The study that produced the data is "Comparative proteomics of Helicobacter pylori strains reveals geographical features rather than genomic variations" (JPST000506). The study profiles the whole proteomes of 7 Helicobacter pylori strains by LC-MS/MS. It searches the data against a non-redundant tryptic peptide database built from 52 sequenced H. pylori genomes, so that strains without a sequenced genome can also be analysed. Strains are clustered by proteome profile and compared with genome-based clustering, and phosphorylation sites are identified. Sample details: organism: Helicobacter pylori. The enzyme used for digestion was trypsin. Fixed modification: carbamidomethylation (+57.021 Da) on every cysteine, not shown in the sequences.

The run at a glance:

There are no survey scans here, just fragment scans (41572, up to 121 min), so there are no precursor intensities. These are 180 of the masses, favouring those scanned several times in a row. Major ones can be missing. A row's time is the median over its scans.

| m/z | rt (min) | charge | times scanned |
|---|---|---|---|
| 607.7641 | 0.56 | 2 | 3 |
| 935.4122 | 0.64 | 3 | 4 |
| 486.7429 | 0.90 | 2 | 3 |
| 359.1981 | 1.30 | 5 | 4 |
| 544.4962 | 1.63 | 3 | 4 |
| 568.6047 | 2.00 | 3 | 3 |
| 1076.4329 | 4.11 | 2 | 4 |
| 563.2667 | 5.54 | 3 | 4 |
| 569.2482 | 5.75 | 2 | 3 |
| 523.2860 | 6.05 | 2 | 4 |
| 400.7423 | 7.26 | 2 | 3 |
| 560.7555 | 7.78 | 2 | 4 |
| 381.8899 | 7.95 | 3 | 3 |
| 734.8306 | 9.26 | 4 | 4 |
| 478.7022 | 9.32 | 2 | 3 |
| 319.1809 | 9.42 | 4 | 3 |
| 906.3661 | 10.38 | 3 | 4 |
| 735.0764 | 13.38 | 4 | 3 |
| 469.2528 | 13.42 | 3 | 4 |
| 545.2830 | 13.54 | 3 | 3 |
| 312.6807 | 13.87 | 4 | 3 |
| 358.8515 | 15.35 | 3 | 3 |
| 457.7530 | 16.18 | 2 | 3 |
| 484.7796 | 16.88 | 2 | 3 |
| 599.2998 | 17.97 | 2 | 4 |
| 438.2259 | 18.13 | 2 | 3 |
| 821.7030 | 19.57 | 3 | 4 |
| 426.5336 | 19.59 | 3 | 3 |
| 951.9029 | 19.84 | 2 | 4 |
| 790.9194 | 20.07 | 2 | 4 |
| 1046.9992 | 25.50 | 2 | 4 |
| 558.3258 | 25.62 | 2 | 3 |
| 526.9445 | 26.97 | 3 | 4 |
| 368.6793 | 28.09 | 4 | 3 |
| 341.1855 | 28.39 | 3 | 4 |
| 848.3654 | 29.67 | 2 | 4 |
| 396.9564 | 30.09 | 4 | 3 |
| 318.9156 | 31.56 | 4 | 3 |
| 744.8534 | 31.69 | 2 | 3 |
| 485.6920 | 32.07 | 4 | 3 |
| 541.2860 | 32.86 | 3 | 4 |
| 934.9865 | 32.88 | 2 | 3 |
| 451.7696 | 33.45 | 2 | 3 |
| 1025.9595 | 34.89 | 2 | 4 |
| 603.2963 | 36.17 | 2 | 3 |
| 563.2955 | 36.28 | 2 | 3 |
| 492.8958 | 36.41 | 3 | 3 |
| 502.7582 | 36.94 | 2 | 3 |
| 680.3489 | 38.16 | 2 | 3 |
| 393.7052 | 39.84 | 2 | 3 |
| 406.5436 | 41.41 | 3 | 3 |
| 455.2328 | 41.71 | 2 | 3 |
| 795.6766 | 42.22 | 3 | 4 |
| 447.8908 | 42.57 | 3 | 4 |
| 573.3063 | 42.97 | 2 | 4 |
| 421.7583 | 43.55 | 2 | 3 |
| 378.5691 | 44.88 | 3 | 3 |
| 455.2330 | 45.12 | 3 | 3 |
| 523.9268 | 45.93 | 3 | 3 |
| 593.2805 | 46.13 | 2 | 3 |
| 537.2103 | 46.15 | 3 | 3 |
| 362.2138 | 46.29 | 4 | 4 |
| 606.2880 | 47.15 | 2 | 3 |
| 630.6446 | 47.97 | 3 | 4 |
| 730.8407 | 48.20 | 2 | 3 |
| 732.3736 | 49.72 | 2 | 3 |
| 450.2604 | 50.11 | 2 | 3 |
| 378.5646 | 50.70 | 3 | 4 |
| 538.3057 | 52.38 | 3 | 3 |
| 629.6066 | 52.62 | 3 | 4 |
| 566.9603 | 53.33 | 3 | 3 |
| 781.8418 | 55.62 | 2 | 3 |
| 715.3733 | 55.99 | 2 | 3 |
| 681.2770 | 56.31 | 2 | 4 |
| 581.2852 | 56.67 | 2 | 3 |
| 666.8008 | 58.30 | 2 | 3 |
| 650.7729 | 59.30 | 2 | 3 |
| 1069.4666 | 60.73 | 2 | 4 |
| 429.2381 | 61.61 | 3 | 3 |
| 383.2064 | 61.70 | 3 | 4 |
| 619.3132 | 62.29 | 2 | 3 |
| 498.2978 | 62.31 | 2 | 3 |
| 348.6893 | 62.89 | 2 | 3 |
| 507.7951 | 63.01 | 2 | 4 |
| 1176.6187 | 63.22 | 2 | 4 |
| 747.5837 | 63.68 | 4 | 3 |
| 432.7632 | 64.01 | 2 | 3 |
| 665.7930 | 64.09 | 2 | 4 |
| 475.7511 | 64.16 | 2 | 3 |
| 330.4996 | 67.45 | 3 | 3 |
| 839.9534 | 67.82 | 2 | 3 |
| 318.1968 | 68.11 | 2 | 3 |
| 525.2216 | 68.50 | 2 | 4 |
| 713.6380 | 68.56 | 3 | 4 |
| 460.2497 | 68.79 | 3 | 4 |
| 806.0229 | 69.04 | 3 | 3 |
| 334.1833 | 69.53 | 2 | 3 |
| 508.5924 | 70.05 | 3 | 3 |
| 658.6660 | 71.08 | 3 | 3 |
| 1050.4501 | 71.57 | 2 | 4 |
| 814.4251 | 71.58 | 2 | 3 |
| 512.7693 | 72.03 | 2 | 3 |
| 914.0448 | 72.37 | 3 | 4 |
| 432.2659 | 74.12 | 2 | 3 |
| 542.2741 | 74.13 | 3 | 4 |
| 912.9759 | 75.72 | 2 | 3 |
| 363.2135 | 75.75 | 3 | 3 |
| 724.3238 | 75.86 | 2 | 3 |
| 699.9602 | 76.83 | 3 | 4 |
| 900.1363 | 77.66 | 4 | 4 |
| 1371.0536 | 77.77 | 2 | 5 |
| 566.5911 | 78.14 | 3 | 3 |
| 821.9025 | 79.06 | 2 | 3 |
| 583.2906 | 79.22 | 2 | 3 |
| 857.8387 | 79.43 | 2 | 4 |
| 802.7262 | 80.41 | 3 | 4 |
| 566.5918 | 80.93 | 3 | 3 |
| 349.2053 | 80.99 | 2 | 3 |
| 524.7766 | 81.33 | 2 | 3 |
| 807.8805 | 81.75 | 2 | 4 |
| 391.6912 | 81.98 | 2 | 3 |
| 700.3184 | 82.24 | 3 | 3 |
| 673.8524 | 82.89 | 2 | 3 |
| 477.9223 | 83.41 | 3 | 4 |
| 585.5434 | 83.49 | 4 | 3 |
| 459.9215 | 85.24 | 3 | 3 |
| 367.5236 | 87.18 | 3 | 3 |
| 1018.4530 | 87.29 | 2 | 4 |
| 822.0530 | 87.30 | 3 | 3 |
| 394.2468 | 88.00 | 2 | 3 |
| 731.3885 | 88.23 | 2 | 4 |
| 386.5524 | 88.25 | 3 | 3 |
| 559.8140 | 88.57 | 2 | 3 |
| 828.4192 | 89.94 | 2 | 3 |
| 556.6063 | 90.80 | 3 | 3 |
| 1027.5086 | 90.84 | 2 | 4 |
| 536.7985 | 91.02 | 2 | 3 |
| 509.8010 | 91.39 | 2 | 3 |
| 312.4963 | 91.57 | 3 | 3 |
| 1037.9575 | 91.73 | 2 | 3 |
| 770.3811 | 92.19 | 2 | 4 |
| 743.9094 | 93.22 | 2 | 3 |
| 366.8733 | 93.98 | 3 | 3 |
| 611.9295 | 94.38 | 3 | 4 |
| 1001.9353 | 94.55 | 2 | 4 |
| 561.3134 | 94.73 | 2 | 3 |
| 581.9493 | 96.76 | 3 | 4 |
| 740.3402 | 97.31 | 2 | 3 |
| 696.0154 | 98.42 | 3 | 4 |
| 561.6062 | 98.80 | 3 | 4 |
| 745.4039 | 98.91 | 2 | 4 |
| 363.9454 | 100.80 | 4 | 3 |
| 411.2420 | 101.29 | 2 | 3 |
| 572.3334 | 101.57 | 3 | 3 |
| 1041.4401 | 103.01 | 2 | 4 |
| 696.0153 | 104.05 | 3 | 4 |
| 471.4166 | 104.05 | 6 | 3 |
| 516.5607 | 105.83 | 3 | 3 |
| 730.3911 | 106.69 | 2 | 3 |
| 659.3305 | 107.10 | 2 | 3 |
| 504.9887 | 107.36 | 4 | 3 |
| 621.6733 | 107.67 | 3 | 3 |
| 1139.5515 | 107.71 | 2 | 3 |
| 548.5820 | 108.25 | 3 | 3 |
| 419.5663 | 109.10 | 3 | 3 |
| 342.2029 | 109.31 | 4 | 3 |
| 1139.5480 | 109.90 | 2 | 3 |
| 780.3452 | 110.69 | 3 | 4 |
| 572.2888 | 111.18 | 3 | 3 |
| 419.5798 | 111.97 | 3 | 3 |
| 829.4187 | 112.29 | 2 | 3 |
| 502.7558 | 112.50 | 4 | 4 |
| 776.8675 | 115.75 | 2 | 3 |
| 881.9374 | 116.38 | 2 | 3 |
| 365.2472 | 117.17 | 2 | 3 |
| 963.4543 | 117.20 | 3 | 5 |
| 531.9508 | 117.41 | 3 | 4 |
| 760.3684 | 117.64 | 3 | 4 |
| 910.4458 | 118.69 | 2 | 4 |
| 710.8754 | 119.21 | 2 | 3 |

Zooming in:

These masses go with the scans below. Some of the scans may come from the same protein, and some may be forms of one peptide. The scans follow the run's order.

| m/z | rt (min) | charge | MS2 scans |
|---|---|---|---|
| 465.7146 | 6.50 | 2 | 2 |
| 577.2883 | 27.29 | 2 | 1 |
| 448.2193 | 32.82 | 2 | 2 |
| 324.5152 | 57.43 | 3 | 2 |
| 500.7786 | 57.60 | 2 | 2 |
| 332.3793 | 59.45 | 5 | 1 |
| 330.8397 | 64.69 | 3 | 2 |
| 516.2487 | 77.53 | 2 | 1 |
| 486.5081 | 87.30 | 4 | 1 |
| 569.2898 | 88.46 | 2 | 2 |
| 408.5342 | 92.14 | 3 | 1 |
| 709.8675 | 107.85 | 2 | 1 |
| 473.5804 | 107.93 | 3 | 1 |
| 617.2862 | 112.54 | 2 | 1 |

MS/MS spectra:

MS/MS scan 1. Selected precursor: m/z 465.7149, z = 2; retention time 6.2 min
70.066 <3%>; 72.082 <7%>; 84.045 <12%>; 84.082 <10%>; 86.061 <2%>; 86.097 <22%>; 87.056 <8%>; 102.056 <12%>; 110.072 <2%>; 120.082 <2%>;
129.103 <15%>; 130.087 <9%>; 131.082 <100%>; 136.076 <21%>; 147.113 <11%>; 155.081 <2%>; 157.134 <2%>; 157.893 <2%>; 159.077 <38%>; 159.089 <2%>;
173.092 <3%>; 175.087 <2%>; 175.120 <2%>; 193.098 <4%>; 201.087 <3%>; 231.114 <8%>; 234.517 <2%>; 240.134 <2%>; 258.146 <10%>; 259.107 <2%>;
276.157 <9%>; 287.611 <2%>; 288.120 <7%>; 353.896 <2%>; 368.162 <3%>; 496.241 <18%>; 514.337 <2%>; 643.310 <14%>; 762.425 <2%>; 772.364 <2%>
First choice: SAEFGYEK (prob. 0.99)
Annotated peaks:
  147.11 y1
  276.16 y2
  496.24 y4
  643.31 y5
  159.08 b2
  288.12 b3
  129.10 y1-H2O
  130.09 y1-NH3
  258.15 y2-H2O
  131.08 a2
  173.09 internal AE-CO
  201.09 internal AE
  368.16 internal FGY
  84.05 imm. E-H2O
  84.08 imm. K-NH3
  102.06 imm. E
  120.08 imm. F
  136.08 imm. Y

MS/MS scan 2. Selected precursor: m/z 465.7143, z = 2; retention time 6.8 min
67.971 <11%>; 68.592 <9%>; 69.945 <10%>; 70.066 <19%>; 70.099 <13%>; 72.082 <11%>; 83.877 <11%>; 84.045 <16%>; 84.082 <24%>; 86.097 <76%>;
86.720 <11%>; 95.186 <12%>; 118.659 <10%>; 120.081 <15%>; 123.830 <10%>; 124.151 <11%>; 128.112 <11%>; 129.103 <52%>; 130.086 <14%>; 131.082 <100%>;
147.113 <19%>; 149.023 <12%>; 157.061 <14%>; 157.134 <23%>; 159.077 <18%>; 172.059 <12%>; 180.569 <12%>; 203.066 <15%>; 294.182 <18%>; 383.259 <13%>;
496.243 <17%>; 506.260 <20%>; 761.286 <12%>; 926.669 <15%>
Same precursor as scan 1. The peaks in common include that scan's b2, y1 and y4.
First choice: SAEFGYEK (prob. 0.90)
Annotated peaks:
  147.11 y1
  496.24 y4
  159.08 b2
  129.10 y1-H2O
  130.09 y1-NH3
  131.08 a2
  84.05 imm. E-H2O
  84.08 imm. K-NH3
  120.08 imm. F

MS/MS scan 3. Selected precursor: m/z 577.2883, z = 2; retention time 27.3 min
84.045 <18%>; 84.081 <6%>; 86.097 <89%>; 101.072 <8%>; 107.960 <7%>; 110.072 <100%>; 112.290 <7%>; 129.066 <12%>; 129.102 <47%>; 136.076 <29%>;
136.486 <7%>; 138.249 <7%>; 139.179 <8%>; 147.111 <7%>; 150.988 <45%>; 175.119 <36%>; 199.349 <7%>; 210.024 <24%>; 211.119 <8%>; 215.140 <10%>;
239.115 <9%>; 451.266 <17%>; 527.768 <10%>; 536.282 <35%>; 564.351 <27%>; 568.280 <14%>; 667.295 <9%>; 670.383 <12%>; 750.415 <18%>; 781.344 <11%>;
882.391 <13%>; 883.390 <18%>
First choice: QQM(ox)GEILYR (prob. 0.98)
Annotated peaks:
  175.12 y1
  451.27 y3
  564.35 y4
  750.42 y6
  239.12 b2-H2O
  101.07 a1
  568.28 prec-H2O(2+)
  84.05 imm. E-H2O
  86.10 imm. L/I
  136.08 imm. Y

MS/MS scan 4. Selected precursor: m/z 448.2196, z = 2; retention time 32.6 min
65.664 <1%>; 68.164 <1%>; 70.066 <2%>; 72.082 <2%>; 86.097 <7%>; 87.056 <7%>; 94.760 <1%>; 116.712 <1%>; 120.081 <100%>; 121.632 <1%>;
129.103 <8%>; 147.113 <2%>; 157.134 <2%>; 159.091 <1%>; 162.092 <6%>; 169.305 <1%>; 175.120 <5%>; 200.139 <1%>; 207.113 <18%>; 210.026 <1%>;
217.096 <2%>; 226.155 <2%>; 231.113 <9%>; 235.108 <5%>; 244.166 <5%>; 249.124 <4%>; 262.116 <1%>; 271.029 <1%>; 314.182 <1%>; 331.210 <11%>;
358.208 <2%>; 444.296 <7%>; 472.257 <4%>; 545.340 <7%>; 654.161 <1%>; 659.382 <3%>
First choice: EFFNNPK (prob. 0.95)
Annotated peaks:
  147.11 y1
  244.17 y2
  358.21 y3
  472.26 y4
  129.10 y1-H2O
  226.16 y2-H2O
  249.12 a2
  262.12 internal FN
  70.07 imm. P
  87.06 imm. N
  120.08 imm. F
Looks chimeric with: FSNTLGVR, 2+, precursor 447.25. Ions: y1 175.12, b2 235.11, y3 331.21, y4 444.30, y5 545.34, y6 659.38

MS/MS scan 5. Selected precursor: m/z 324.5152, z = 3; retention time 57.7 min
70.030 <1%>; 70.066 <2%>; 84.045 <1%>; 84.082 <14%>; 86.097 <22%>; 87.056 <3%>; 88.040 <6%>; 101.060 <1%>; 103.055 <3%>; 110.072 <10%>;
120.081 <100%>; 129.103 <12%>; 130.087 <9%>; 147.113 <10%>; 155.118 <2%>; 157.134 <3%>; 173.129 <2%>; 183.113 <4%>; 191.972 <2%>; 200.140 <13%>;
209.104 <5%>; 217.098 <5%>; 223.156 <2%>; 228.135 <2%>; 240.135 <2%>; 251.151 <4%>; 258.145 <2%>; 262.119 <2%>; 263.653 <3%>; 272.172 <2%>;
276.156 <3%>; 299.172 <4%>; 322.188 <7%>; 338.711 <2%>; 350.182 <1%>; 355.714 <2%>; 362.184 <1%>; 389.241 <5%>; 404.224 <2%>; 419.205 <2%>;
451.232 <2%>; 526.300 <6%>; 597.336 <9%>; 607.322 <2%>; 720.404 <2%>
First choice: FNLAHIEK (prob. 0.99)
Annotated peaks:
  147.11 y1
  276.16 y2
  389.24 y3
  526.30 y4
  263.65 y4(2+)
  597.34 y5
  299.17 y5(2+)
  355.71 y6(2+)
  262.12 b2
  129.10 y1-H2O
  130.09 y1-NH3
  258.15 y2-H2O
  404.22 y7-NH3(2+)
  200.14 internal NL-CO
  209.10 internal AH
  223.16 internal HI-CO
  228.14 internal NL
  251.15 internal HI
  322.19 internal LAH
  451.23 internal AHIE
  84.05 imm. E-H2O
  84.08 imm. K-NH3
  86.10 imm. L/I
  87.06 imm. N
  110.07 imm. H
  120.08 imm. F

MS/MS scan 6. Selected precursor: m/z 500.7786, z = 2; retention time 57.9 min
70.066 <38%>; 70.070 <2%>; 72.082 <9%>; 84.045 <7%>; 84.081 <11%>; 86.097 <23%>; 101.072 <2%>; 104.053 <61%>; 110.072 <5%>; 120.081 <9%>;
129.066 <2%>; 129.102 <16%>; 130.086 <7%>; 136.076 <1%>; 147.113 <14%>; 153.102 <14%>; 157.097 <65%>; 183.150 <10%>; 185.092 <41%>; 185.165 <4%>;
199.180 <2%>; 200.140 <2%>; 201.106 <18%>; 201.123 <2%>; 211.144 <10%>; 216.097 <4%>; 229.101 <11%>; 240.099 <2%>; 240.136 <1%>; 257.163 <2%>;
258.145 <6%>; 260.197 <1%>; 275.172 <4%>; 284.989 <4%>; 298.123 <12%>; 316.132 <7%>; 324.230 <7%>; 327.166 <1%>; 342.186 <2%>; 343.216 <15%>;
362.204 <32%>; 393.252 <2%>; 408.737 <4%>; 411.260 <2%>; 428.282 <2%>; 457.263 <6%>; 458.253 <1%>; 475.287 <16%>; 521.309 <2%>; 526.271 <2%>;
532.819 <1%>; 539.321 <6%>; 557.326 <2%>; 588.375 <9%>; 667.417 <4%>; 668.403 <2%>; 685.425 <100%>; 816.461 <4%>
First choice: SPMPLISQK (prob. 0.99)
Annotated peaks:
  147.11 y1
  275.17 y2
  362.20 y3
  475.29 y4
  588.38 y5
  685.43 y6
  343.22 y6(2+)
  816.46 y7
  408.74 y7(2+)
  457.26 y8(2+)
  185.09 b2
  316.13 b3
  526.27 b5
  129.10 y1-H2O
  130.09 y1-NH3
  257.16 y2-H2O
  258.15 y2-NH3
  667.42 y6-H2O
  668.40 y6-NH3
  298.12 b3-H2O
  157.10 a2
  183.15 internal PL-CO
  201.11 internal PM-CO
  201.12 internal IS
  211.14 internal PL
  216.10 internal SQ
  229.10 internal PM
  324.23 internal PLI
  342.19 internal MPL
  411.26 internal PLIS
  539.32 internal PLISQ
  70.07 imm. P
  84.05 imm. Q-NH3
  84.08 imm. K-NH3
  86.10 imm. L/I
  101.07 imm. Q
  104.05 imm. M

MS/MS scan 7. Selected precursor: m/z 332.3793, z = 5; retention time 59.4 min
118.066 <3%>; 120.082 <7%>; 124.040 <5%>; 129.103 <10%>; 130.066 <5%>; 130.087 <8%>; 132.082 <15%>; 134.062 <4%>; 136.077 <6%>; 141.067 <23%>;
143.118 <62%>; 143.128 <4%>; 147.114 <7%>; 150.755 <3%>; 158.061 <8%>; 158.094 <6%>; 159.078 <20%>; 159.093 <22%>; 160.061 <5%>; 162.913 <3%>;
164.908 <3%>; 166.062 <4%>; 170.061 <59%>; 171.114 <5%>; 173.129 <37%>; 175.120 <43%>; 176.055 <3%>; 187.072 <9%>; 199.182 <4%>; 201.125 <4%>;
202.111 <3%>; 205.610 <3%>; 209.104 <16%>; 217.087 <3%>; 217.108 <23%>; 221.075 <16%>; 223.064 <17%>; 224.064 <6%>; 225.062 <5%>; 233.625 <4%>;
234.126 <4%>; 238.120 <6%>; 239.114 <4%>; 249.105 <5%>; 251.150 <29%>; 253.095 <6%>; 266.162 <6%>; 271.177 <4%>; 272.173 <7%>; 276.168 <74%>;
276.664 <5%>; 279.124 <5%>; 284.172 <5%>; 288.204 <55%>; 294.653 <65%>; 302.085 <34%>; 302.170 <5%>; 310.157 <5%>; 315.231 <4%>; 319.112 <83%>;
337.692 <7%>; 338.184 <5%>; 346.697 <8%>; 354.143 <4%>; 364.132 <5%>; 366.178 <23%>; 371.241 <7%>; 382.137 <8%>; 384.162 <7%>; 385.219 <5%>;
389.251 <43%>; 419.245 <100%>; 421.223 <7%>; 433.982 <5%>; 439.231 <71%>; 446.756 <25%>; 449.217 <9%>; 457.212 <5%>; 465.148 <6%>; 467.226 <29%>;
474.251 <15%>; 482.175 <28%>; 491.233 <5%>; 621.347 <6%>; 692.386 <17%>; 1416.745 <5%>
First choice: LHDTIGESLAHVTHK (prob. 0.90)
Annotated peaks:
  147.11 y1
  284.17 y2
  385.22 y3
  621.35 y5
  692.39 y6
  346.70 y6(2+)
  446.76 y8(2+)
  251.15 b2
  366.18 b3
  467.23 b4
  129.10 y1-H2O
  130.09 y1-NH3
  266.16 y2-H2O
  302.17 y5-H2O(2+)
  337.69 y6-H2O(2+)
  449.22 b4-H2O
  338.18 a3
  439.23 a4

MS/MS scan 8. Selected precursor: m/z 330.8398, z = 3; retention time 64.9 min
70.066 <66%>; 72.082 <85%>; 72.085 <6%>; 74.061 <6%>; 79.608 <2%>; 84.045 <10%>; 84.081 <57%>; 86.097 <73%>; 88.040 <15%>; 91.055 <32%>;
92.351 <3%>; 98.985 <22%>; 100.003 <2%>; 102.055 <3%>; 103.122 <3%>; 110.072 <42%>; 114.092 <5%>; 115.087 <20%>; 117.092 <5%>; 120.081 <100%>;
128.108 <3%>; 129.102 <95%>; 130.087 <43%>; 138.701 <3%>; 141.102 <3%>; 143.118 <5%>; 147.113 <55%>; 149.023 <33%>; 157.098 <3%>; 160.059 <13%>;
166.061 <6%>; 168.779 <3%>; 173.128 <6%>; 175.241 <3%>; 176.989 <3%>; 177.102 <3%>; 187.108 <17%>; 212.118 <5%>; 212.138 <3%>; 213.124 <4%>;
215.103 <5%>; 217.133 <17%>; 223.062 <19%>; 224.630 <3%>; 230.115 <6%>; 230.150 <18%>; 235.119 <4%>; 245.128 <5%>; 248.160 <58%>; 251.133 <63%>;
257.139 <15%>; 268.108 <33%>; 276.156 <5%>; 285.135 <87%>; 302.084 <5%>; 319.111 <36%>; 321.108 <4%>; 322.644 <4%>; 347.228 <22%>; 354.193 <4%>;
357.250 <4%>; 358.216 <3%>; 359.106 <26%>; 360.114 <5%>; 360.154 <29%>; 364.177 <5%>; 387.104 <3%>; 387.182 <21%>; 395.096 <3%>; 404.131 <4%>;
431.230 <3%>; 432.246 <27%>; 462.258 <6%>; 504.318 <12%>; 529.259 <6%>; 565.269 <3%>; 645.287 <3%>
First choice: FHPFDVTK (prob. 0.98)
Annotated peaks:
  147.11 y1
  74.06 y1(2+)
  248.16 y2
  347.23 y3
  462.26 y4
  285.14 b2
  529.26 b4
  322.64 b5(2+)
  129.10 y1-H2O
  130.09 y1-NH3
  230.15 y2-H2O
  364.18 b3-H2O
  257.14 a2
  354.19 a3
  187.11 internal DV-CO
  215.10 internal DV
  217.13 internal PF-CO
  235.12 internal HP
  245.13 internal PF
  360.15 internal PFD
  70.07 imm. P
  72.08 imm. V
  84.08 imm. K-NH3
  88.04 imm. D
  110.07 imm. H
  120.08 imm. F

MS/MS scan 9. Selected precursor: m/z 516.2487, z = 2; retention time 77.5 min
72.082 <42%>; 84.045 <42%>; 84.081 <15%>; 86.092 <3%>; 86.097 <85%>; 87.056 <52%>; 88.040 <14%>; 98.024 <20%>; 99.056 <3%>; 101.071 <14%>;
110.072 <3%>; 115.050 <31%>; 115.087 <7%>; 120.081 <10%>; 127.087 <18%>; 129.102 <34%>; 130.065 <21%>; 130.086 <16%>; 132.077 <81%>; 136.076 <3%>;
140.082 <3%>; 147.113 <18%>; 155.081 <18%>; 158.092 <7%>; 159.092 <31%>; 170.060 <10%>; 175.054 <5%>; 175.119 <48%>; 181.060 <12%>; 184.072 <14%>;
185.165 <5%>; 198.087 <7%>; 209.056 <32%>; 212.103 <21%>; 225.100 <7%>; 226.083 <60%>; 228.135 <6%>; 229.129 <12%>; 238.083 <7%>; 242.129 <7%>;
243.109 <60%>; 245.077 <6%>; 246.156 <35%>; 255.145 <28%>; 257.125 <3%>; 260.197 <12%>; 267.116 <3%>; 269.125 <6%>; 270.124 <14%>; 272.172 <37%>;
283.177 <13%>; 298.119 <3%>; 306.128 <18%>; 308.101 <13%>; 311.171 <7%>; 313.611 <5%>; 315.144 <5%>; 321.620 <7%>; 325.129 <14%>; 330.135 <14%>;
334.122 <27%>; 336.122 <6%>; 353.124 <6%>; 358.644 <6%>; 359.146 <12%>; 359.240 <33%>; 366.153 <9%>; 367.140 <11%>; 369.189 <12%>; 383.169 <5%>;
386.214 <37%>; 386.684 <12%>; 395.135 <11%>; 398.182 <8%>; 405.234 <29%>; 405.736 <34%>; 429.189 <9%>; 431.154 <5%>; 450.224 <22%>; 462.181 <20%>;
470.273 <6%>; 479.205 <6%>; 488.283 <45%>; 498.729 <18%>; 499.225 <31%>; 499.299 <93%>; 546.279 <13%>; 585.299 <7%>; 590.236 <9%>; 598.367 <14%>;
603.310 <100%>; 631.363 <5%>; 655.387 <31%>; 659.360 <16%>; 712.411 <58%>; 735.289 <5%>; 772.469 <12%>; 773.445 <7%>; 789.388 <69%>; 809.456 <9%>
First choice: NQWDEIAR (prob. 0.99)
Annotated peaks:
  175.12 y1
  246.16 y2
  359.24 y3
  488.28 y4
  603.31 y5
  789.39 y6
  243.11 b2
  429.19 b3
  158.09 y1-NH3
  229.13 y2-NH3
  470.27 y4-H2O
  585.30 y5-H2O
  386.68 y6-NH3(2+)
  450.22 y7-H2O(2+)
  225.10 b2-H2O
  226.08 b2-NH3
  87.06 a1
  431.15 internal WDE
  84.05 imm. E-H2O
  86.10 imm. L/I
  88.04 imm. D
  101.07 imm. Q
  159.09 imm. W
Looks chimeric with: M(ox)WQQSGPGGVINPR, 3+, precursor 514.92. Ions: y2 272.17, b2 334.12, y3 386.21, b3 462.18, y4 499.30, b4 590.24, y5 598.37, y6 655.39, y7 712.41

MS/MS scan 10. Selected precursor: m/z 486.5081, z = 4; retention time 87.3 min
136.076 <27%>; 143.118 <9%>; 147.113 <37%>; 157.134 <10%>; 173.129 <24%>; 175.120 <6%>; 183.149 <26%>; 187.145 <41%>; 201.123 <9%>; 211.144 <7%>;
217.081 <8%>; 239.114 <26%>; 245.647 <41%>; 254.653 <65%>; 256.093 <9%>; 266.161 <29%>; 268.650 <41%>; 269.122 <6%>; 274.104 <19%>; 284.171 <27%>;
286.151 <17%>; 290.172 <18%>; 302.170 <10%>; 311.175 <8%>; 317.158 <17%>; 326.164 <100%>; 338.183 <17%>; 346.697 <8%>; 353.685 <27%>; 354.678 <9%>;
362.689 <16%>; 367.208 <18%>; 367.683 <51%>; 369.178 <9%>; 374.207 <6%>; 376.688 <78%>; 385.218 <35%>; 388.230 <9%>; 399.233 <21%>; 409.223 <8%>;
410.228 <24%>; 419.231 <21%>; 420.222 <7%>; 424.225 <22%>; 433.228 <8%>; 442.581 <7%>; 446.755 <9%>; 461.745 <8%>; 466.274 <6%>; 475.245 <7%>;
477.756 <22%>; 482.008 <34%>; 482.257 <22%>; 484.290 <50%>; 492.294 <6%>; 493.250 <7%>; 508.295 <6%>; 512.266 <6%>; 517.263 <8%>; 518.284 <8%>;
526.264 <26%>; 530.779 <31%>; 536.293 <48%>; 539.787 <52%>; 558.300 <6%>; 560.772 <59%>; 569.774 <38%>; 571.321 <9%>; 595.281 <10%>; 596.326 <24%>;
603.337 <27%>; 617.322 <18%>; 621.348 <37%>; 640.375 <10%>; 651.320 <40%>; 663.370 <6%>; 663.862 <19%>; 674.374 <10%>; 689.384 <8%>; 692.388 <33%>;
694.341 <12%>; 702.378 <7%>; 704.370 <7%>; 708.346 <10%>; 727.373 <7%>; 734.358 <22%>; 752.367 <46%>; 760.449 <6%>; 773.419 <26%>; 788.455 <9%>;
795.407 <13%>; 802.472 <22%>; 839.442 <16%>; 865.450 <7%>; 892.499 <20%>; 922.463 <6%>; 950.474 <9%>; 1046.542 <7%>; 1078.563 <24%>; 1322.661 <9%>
Against scan 7, this peptide measures about 285.14 Da heavier. The peaks in common include scan 7's y1, y2, y3, y5, y6, y6(2+) and y8(2+). Moved by the same mass: scan 7's b2 to 536.29 (b4 here), b3 to 651.32 (b5 here), b4 to 752.37 (b6 here).
First choice: ERLHDTIGESLAHVTHK (prob. 0.99)
Annotated peaks:
  147.11 y1
  284.17 y2
  385.22 y3
  484.29 y4
  621.35 y5
  311.18 y5(2+)
  692.39 y6
  346.70 y6(2+)
  892.50 y8
  446.76 y8(2+)
  1078.56 y10
  539.79 y10(2+)
  596.33 y11(2+)
  704.37 y13(2+)
  286.15 b2
  399.23 b3
  536.29 b4
  268.65 b4(2+)
  651.32 b5
  326.16 b5(2+)
  752.37 b6
  376.69 b6(2+)
  865.45 b7
  433.23 b7(2+)
  922.46 b8
  461.75 b8(2+)
  526.26 b9(2+)
  569.77 b10(2+)
  1322.66 b12
  266.16 y2-H2O
  367.21 y3-H2O
  466.27 y4-H2O
  603.34 y5-H2O
  302.17 y5-H2O(2+)
  674.37 y6-H2O
  338.18 y6-NH3(2+)
  530.78 y10-H2O(2+)
  269.12 b2-NH3
  518.28 b4-H2O
  317.16 b5-H2O(2+)
  734.36 b6-H2O
  367.68 b6-H2O(2+)
  424.23 b7-H2O(2+)
  517.26 b9-H2O(2+)
  560.77 b10-H2O(2+)
  617.32 b11-H2O(2+)
  508.30 a4
  482.01 prec-H2O(4+)
  482.26 prec-NH3(4+)
  173.13 internal SL-CO
  201.12 internal SL
  217.08 internal DT
  239.11 internal TH
  256.09 internal GES-H2O
  274.10 internal GES

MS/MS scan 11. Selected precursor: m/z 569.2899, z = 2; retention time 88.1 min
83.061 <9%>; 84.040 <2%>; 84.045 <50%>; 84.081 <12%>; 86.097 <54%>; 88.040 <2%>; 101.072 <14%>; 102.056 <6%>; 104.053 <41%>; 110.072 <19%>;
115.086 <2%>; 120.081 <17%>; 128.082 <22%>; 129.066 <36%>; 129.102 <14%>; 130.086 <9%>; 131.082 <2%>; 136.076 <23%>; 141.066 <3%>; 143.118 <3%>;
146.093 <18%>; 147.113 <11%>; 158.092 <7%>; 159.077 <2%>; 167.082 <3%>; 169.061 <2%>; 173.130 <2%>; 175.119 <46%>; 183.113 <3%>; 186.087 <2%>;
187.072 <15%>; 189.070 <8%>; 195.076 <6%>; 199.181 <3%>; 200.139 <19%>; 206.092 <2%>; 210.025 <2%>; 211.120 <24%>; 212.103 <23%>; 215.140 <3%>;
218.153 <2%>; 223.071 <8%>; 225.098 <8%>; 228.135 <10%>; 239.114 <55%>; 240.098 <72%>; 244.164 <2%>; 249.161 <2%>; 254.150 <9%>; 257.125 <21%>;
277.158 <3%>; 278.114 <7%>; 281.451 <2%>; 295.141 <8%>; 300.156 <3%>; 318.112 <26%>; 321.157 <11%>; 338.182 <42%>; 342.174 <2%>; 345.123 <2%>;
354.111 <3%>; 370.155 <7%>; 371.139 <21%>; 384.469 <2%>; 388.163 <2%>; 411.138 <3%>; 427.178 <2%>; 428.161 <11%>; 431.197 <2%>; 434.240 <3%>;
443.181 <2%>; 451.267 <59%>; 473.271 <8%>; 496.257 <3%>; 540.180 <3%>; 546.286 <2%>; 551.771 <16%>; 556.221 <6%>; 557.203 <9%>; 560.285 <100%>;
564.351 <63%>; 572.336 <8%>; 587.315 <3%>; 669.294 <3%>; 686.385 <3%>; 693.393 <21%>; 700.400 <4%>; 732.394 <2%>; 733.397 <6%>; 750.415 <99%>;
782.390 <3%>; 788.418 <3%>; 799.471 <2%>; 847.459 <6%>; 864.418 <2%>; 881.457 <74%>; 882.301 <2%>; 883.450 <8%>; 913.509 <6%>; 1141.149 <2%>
Compared with scan 3, the neutral mass is about 16.00 Da lighter. Recurring here: scan 3's y1, y3, y4 and y6.
First choice: QQMGEILYR (prob. 0.99)
Annotated peaks:
  175.12 y1
  338.18 y2
  451.27 y3
  564.35 y4
  693.39 y5
  750.42 y6
  881.46 y7
  257.13 b2
  388.16 b3
  158.09 y1-NH3
  321.16 y2-NH3
  434.24 y3-NH3
  496.26 y8-H2O(2+)
  239.11 b2-H2O
  240.10 b2-NH3
  370.16 b3-H2O
  371.14 b3-NH3
  427.18 b4-H2O
  428.16 b4-NH3
  556.22 b5-H2O
  557.20 b5-NH3
  782.39 b7-H2O
  101.07 a1
  560.29 prec-H2O(2+)
  159.08 internal GE-CO
  169.06 internal GE-H2O
  187.07 internal GE
  189.07 internal MG
  300.16 internal GEI
  318.11 internal MGE
  431.20 internal MGEI
  84.05 imm. E-H2O
  86.10 imm. L/I
  102.06 imm. E
  104.05 imm. M
  136.08 imm. Y

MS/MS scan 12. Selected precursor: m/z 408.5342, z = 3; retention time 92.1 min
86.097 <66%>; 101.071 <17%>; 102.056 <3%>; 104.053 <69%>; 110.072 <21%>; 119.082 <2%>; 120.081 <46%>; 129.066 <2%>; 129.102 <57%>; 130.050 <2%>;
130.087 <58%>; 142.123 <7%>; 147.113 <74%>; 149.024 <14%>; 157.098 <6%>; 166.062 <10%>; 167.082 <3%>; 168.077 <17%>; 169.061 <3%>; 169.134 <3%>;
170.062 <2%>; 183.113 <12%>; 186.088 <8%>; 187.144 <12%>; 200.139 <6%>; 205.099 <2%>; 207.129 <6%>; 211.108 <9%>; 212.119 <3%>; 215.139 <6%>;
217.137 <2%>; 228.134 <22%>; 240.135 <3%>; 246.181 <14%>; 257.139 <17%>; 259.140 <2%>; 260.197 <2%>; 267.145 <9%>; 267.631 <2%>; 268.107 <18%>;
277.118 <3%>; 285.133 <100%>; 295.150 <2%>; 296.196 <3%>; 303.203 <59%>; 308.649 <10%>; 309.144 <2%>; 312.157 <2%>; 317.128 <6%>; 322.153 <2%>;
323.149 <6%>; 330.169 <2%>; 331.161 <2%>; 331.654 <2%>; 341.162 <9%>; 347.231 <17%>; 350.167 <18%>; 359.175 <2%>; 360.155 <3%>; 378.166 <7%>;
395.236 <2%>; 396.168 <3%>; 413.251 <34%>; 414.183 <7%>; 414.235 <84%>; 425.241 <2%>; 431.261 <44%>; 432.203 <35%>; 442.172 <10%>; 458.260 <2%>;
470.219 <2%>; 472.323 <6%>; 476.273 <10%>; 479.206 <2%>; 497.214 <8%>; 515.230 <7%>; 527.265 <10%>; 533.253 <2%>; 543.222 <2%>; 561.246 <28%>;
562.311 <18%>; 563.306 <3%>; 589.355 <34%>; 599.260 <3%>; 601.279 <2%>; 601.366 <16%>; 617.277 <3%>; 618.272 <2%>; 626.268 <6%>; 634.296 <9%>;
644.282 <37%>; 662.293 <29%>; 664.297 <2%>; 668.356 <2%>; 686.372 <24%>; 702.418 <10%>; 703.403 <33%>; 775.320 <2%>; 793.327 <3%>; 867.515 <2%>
First choice: FHFETMQGVK (prob. 0.99)
Annotated peaks:
  147.11 y1
  246.18 y2
  303.20 y3
  431.26 y4
  285.13 b2
  432.20 b3
  561.25 b4
  662.29 b5
  331.65 b5(2+)
  793.33 b6
  129.10 y1-H2O
  130.09 y1-NH3
  413.25 y4-H2O
  414.24 y4-NH3
  644.28 b5-H2O
  775.32 b6-H2O
  257.14 a2
  533.25 a4
  634.30 a5
  157.10 internal GV
  186.09 internal QG
  277.12 internal FE
  317.13 internal MQG
  360.16 internal FET-H2O
  378.17 internal FET
  101.07 imm. Q
  102.06 imm. E
  104.05 imm. M
  110.07 imm. H
  120.08 imm. F

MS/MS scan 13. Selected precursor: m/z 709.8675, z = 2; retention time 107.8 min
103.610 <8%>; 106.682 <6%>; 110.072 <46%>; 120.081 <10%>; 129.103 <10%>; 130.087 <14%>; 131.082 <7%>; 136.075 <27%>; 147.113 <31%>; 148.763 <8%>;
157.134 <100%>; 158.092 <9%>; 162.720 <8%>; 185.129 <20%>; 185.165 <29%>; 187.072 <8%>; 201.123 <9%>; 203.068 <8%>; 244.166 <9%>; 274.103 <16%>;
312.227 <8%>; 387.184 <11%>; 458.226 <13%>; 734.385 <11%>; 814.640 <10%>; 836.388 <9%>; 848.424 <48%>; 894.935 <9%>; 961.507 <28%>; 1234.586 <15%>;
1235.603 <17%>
First choice: ALSDAINSSHYLK (prob. 0.99)
Annotated peaks:
  147.11 y1
  734.39 y6
  848.42 y7
  961.51 y8
  1234.59 y11
  185.13 b2
  387.18 b4
  458.23 b5
  129.10 y1-H2O
  130.09 y1-NH3
  157.13 a2
  244.17 a3
  187.07 internal DA
  201.12 internal LS
  203.07 internal SD
  274.10 internal SDA
  110.07 imm. H
  136.08 imm. Y

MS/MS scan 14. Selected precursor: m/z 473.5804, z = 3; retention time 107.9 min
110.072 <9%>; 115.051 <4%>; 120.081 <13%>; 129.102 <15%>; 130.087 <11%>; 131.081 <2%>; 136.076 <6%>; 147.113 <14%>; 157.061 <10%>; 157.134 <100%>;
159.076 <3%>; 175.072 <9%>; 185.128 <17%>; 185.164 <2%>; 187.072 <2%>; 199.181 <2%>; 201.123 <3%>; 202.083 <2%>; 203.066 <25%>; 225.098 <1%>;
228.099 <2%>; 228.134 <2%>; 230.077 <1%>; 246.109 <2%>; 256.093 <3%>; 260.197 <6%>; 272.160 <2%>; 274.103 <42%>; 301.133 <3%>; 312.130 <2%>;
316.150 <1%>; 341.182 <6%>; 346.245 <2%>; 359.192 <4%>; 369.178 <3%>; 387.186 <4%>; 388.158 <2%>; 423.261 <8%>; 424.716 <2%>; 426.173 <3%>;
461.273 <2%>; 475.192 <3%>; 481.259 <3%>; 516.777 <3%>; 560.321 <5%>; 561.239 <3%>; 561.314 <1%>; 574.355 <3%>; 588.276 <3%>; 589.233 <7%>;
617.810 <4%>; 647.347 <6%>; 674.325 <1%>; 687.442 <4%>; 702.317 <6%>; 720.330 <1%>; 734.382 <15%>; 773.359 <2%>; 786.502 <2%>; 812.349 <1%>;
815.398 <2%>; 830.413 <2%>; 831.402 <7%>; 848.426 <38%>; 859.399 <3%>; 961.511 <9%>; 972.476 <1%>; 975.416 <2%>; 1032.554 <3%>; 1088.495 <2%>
The same neutral mass as scan 13, in a different charge state and at about the same time. Recurring here: scan 13's b2, b4, y1, y6, y7 and y8.
First choice: ALSDAINSSHYLK (prob. 0.99)
Annotated peaks:
  147.11 y1
  260.20 y2
  423.26 y3
  560.32 y4
  647.35 y5
  734.38 y6
  848.43 y7
  424.72 y7(2+)
  961.51 y8
  481.26 y8(2+)
  1032.55 y9
  516.78 y9(2+)
  617.81 y11(2+)
  185.13 b2
  272.16 b3
  387.19 b4
  129.10 y1-H2O
  130.09 y1-NH3
  830.41 y7-H2O
  831.40 y7-NH3
  369.18 b4-H2O
  157.13 a2
  359.19 a4
  157.06 internal SS-H2O
  159.08 internal DA-CO
  175.07 internal SS
  187.07 internal DA
  201.12 internal LS
  202.08 internal NS
  203.07 internal SD
  225.10 internal SH
  228.13 internal IN
  256.09 internal SDA-H2O
  274.10 internal SDA
  312.13 internal SSH
  316.15 internal LSD
  426.17 internal NSSH
  475.19 internal SSHY
  110.07 imm. H
  136.08 imm. Y
Looks chimeric with: FDDNAAVILDAKK, 3+, precursor 473.92. Ions: y3 346.25, y4 461.27, y5 574.36, y6 687.44

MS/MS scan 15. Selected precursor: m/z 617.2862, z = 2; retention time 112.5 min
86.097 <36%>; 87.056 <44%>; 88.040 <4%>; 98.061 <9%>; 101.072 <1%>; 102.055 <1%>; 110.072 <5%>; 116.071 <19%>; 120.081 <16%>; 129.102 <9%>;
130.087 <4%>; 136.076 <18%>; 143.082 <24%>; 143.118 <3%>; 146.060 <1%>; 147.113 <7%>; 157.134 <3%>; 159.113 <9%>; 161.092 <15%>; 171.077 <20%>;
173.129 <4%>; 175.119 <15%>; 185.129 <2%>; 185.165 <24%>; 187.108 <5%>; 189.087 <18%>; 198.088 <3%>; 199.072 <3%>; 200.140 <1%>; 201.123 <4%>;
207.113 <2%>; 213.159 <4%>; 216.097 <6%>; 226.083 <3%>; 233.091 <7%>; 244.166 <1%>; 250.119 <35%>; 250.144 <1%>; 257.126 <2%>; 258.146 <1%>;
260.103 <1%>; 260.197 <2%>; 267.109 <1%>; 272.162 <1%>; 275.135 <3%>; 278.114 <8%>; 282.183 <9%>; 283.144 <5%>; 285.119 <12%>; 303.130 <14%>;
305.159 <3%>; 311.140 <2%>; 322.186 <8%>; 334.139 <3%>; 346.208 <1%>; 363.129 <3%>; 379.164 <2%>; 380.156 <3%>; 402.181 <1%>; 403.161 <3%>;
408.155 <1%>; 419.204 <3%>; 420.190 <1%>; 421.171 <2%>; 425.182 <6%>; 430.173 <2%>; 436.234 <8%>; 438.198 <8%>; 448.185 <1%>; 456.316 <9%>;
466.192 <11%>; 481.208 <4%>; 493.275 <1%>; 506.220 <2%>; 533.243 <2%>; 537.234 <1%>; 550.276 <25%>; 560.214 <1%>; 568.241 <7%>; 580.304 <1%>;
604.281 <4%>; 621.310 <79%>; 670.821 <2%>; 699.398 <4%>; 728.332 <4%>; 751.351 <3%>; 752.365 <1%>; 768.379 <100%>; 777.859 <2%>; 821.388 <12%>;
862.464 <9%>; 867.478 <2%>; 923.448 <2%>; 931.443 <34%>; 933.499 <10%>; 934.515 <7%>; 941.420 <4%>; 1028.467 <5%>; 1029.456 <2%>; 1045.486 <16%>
First choice: STNYFANNFR (prob. 0.99)
Annotated peaks:
  175.12 y1
  322.19 y2
  436.23 y3
  550.28 y4
  621.31 y5
  768.38 y6
  931.44 y7
  1045.49 y8
  189.09 b2
  303.13 b3
  466.19 b4
  305.16 y2-NH3
  419.20 y3-NH3
  533.24 y4-NH3
  604.28 y5-NH3
  751.35 y6-NH3
  1028.47 y8-NH3
  171.08 b2-H2O
  285.12 b3-H2O
  448.19 b4-H2O
  161.09 a2
  275.14 a3
  438.20 a4
  198.09 internal TN-H2O
  216.10 internal TN
  250.12 internal NY-CO
  278.11 internal NY
  283.14 internal YF-CO
  311.14 internal YF
  379.16 internal TNY
  425.18 internal NYF
  87.06 imm. N
  120.08 imm. F
  136.08 imm. Y

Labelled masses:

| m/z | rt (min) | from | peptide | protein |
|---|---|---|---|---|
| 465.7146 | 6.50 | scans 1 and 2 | SAEFGYEK | beta-lactamase (A0AAW9KH11) |
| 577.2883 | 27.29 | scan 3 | QQM(ox)GEILYR | beta-lactamase (A0AAW9KH11) |
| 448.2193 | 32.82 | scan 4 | EFFNNPK | Probable ABC transporter ATP-binding protein PEB1C (A0AAE7DUY3) |
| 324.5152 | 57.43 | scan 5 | FNLAHIEK | katA |
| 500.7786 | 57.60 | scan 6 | SPMPLISQK | proC |
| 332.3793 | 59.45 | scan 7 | LHDTIGESLAHVTHK | katA |
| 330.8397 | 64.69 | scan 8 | FHPFDVTK | katA |
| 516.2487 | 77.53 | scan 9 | NQWDEIAR | beta-lactamase (A0AAW9KH11) |
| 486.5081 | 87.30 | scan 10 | ERLHDTIGESLAHVTHK | katA |
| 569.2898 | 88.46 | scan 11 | QQMGEILYR | beta-lactamase (A0AAW9KH11) |
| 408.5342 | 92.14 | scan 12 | FHFETMQGVK | a variant or close relative of katA |
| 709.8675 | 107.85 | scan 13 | ALSDAINSSHYLK | a variant or close relative of proC |
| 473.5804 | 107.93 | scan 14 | ALSDAINSSHYLK | a variant or close relative of proC |
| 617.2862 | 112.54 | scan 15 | STNYFANNFR | beta-lactamase (A0AAW9KH11) |

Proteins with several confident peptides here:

- Scans 1, 2, 3, 9, 11 and 15: 4 peptides of beta-lactamase (RGC63_03200, A0AAW9KH11). These scans cover residues 47-54, 166-175, 239-247 and 272-279 of its 284 residues.
- Scans 5, 7, 8, 10 and 12: 5 peptides of Catalase (katA, P77872) or of its close relatives.
- Scans 6, 13 and 14: 2 peptides of Pyrroline-5-carboxylate reductase (proC, O25773) or of its close relatives.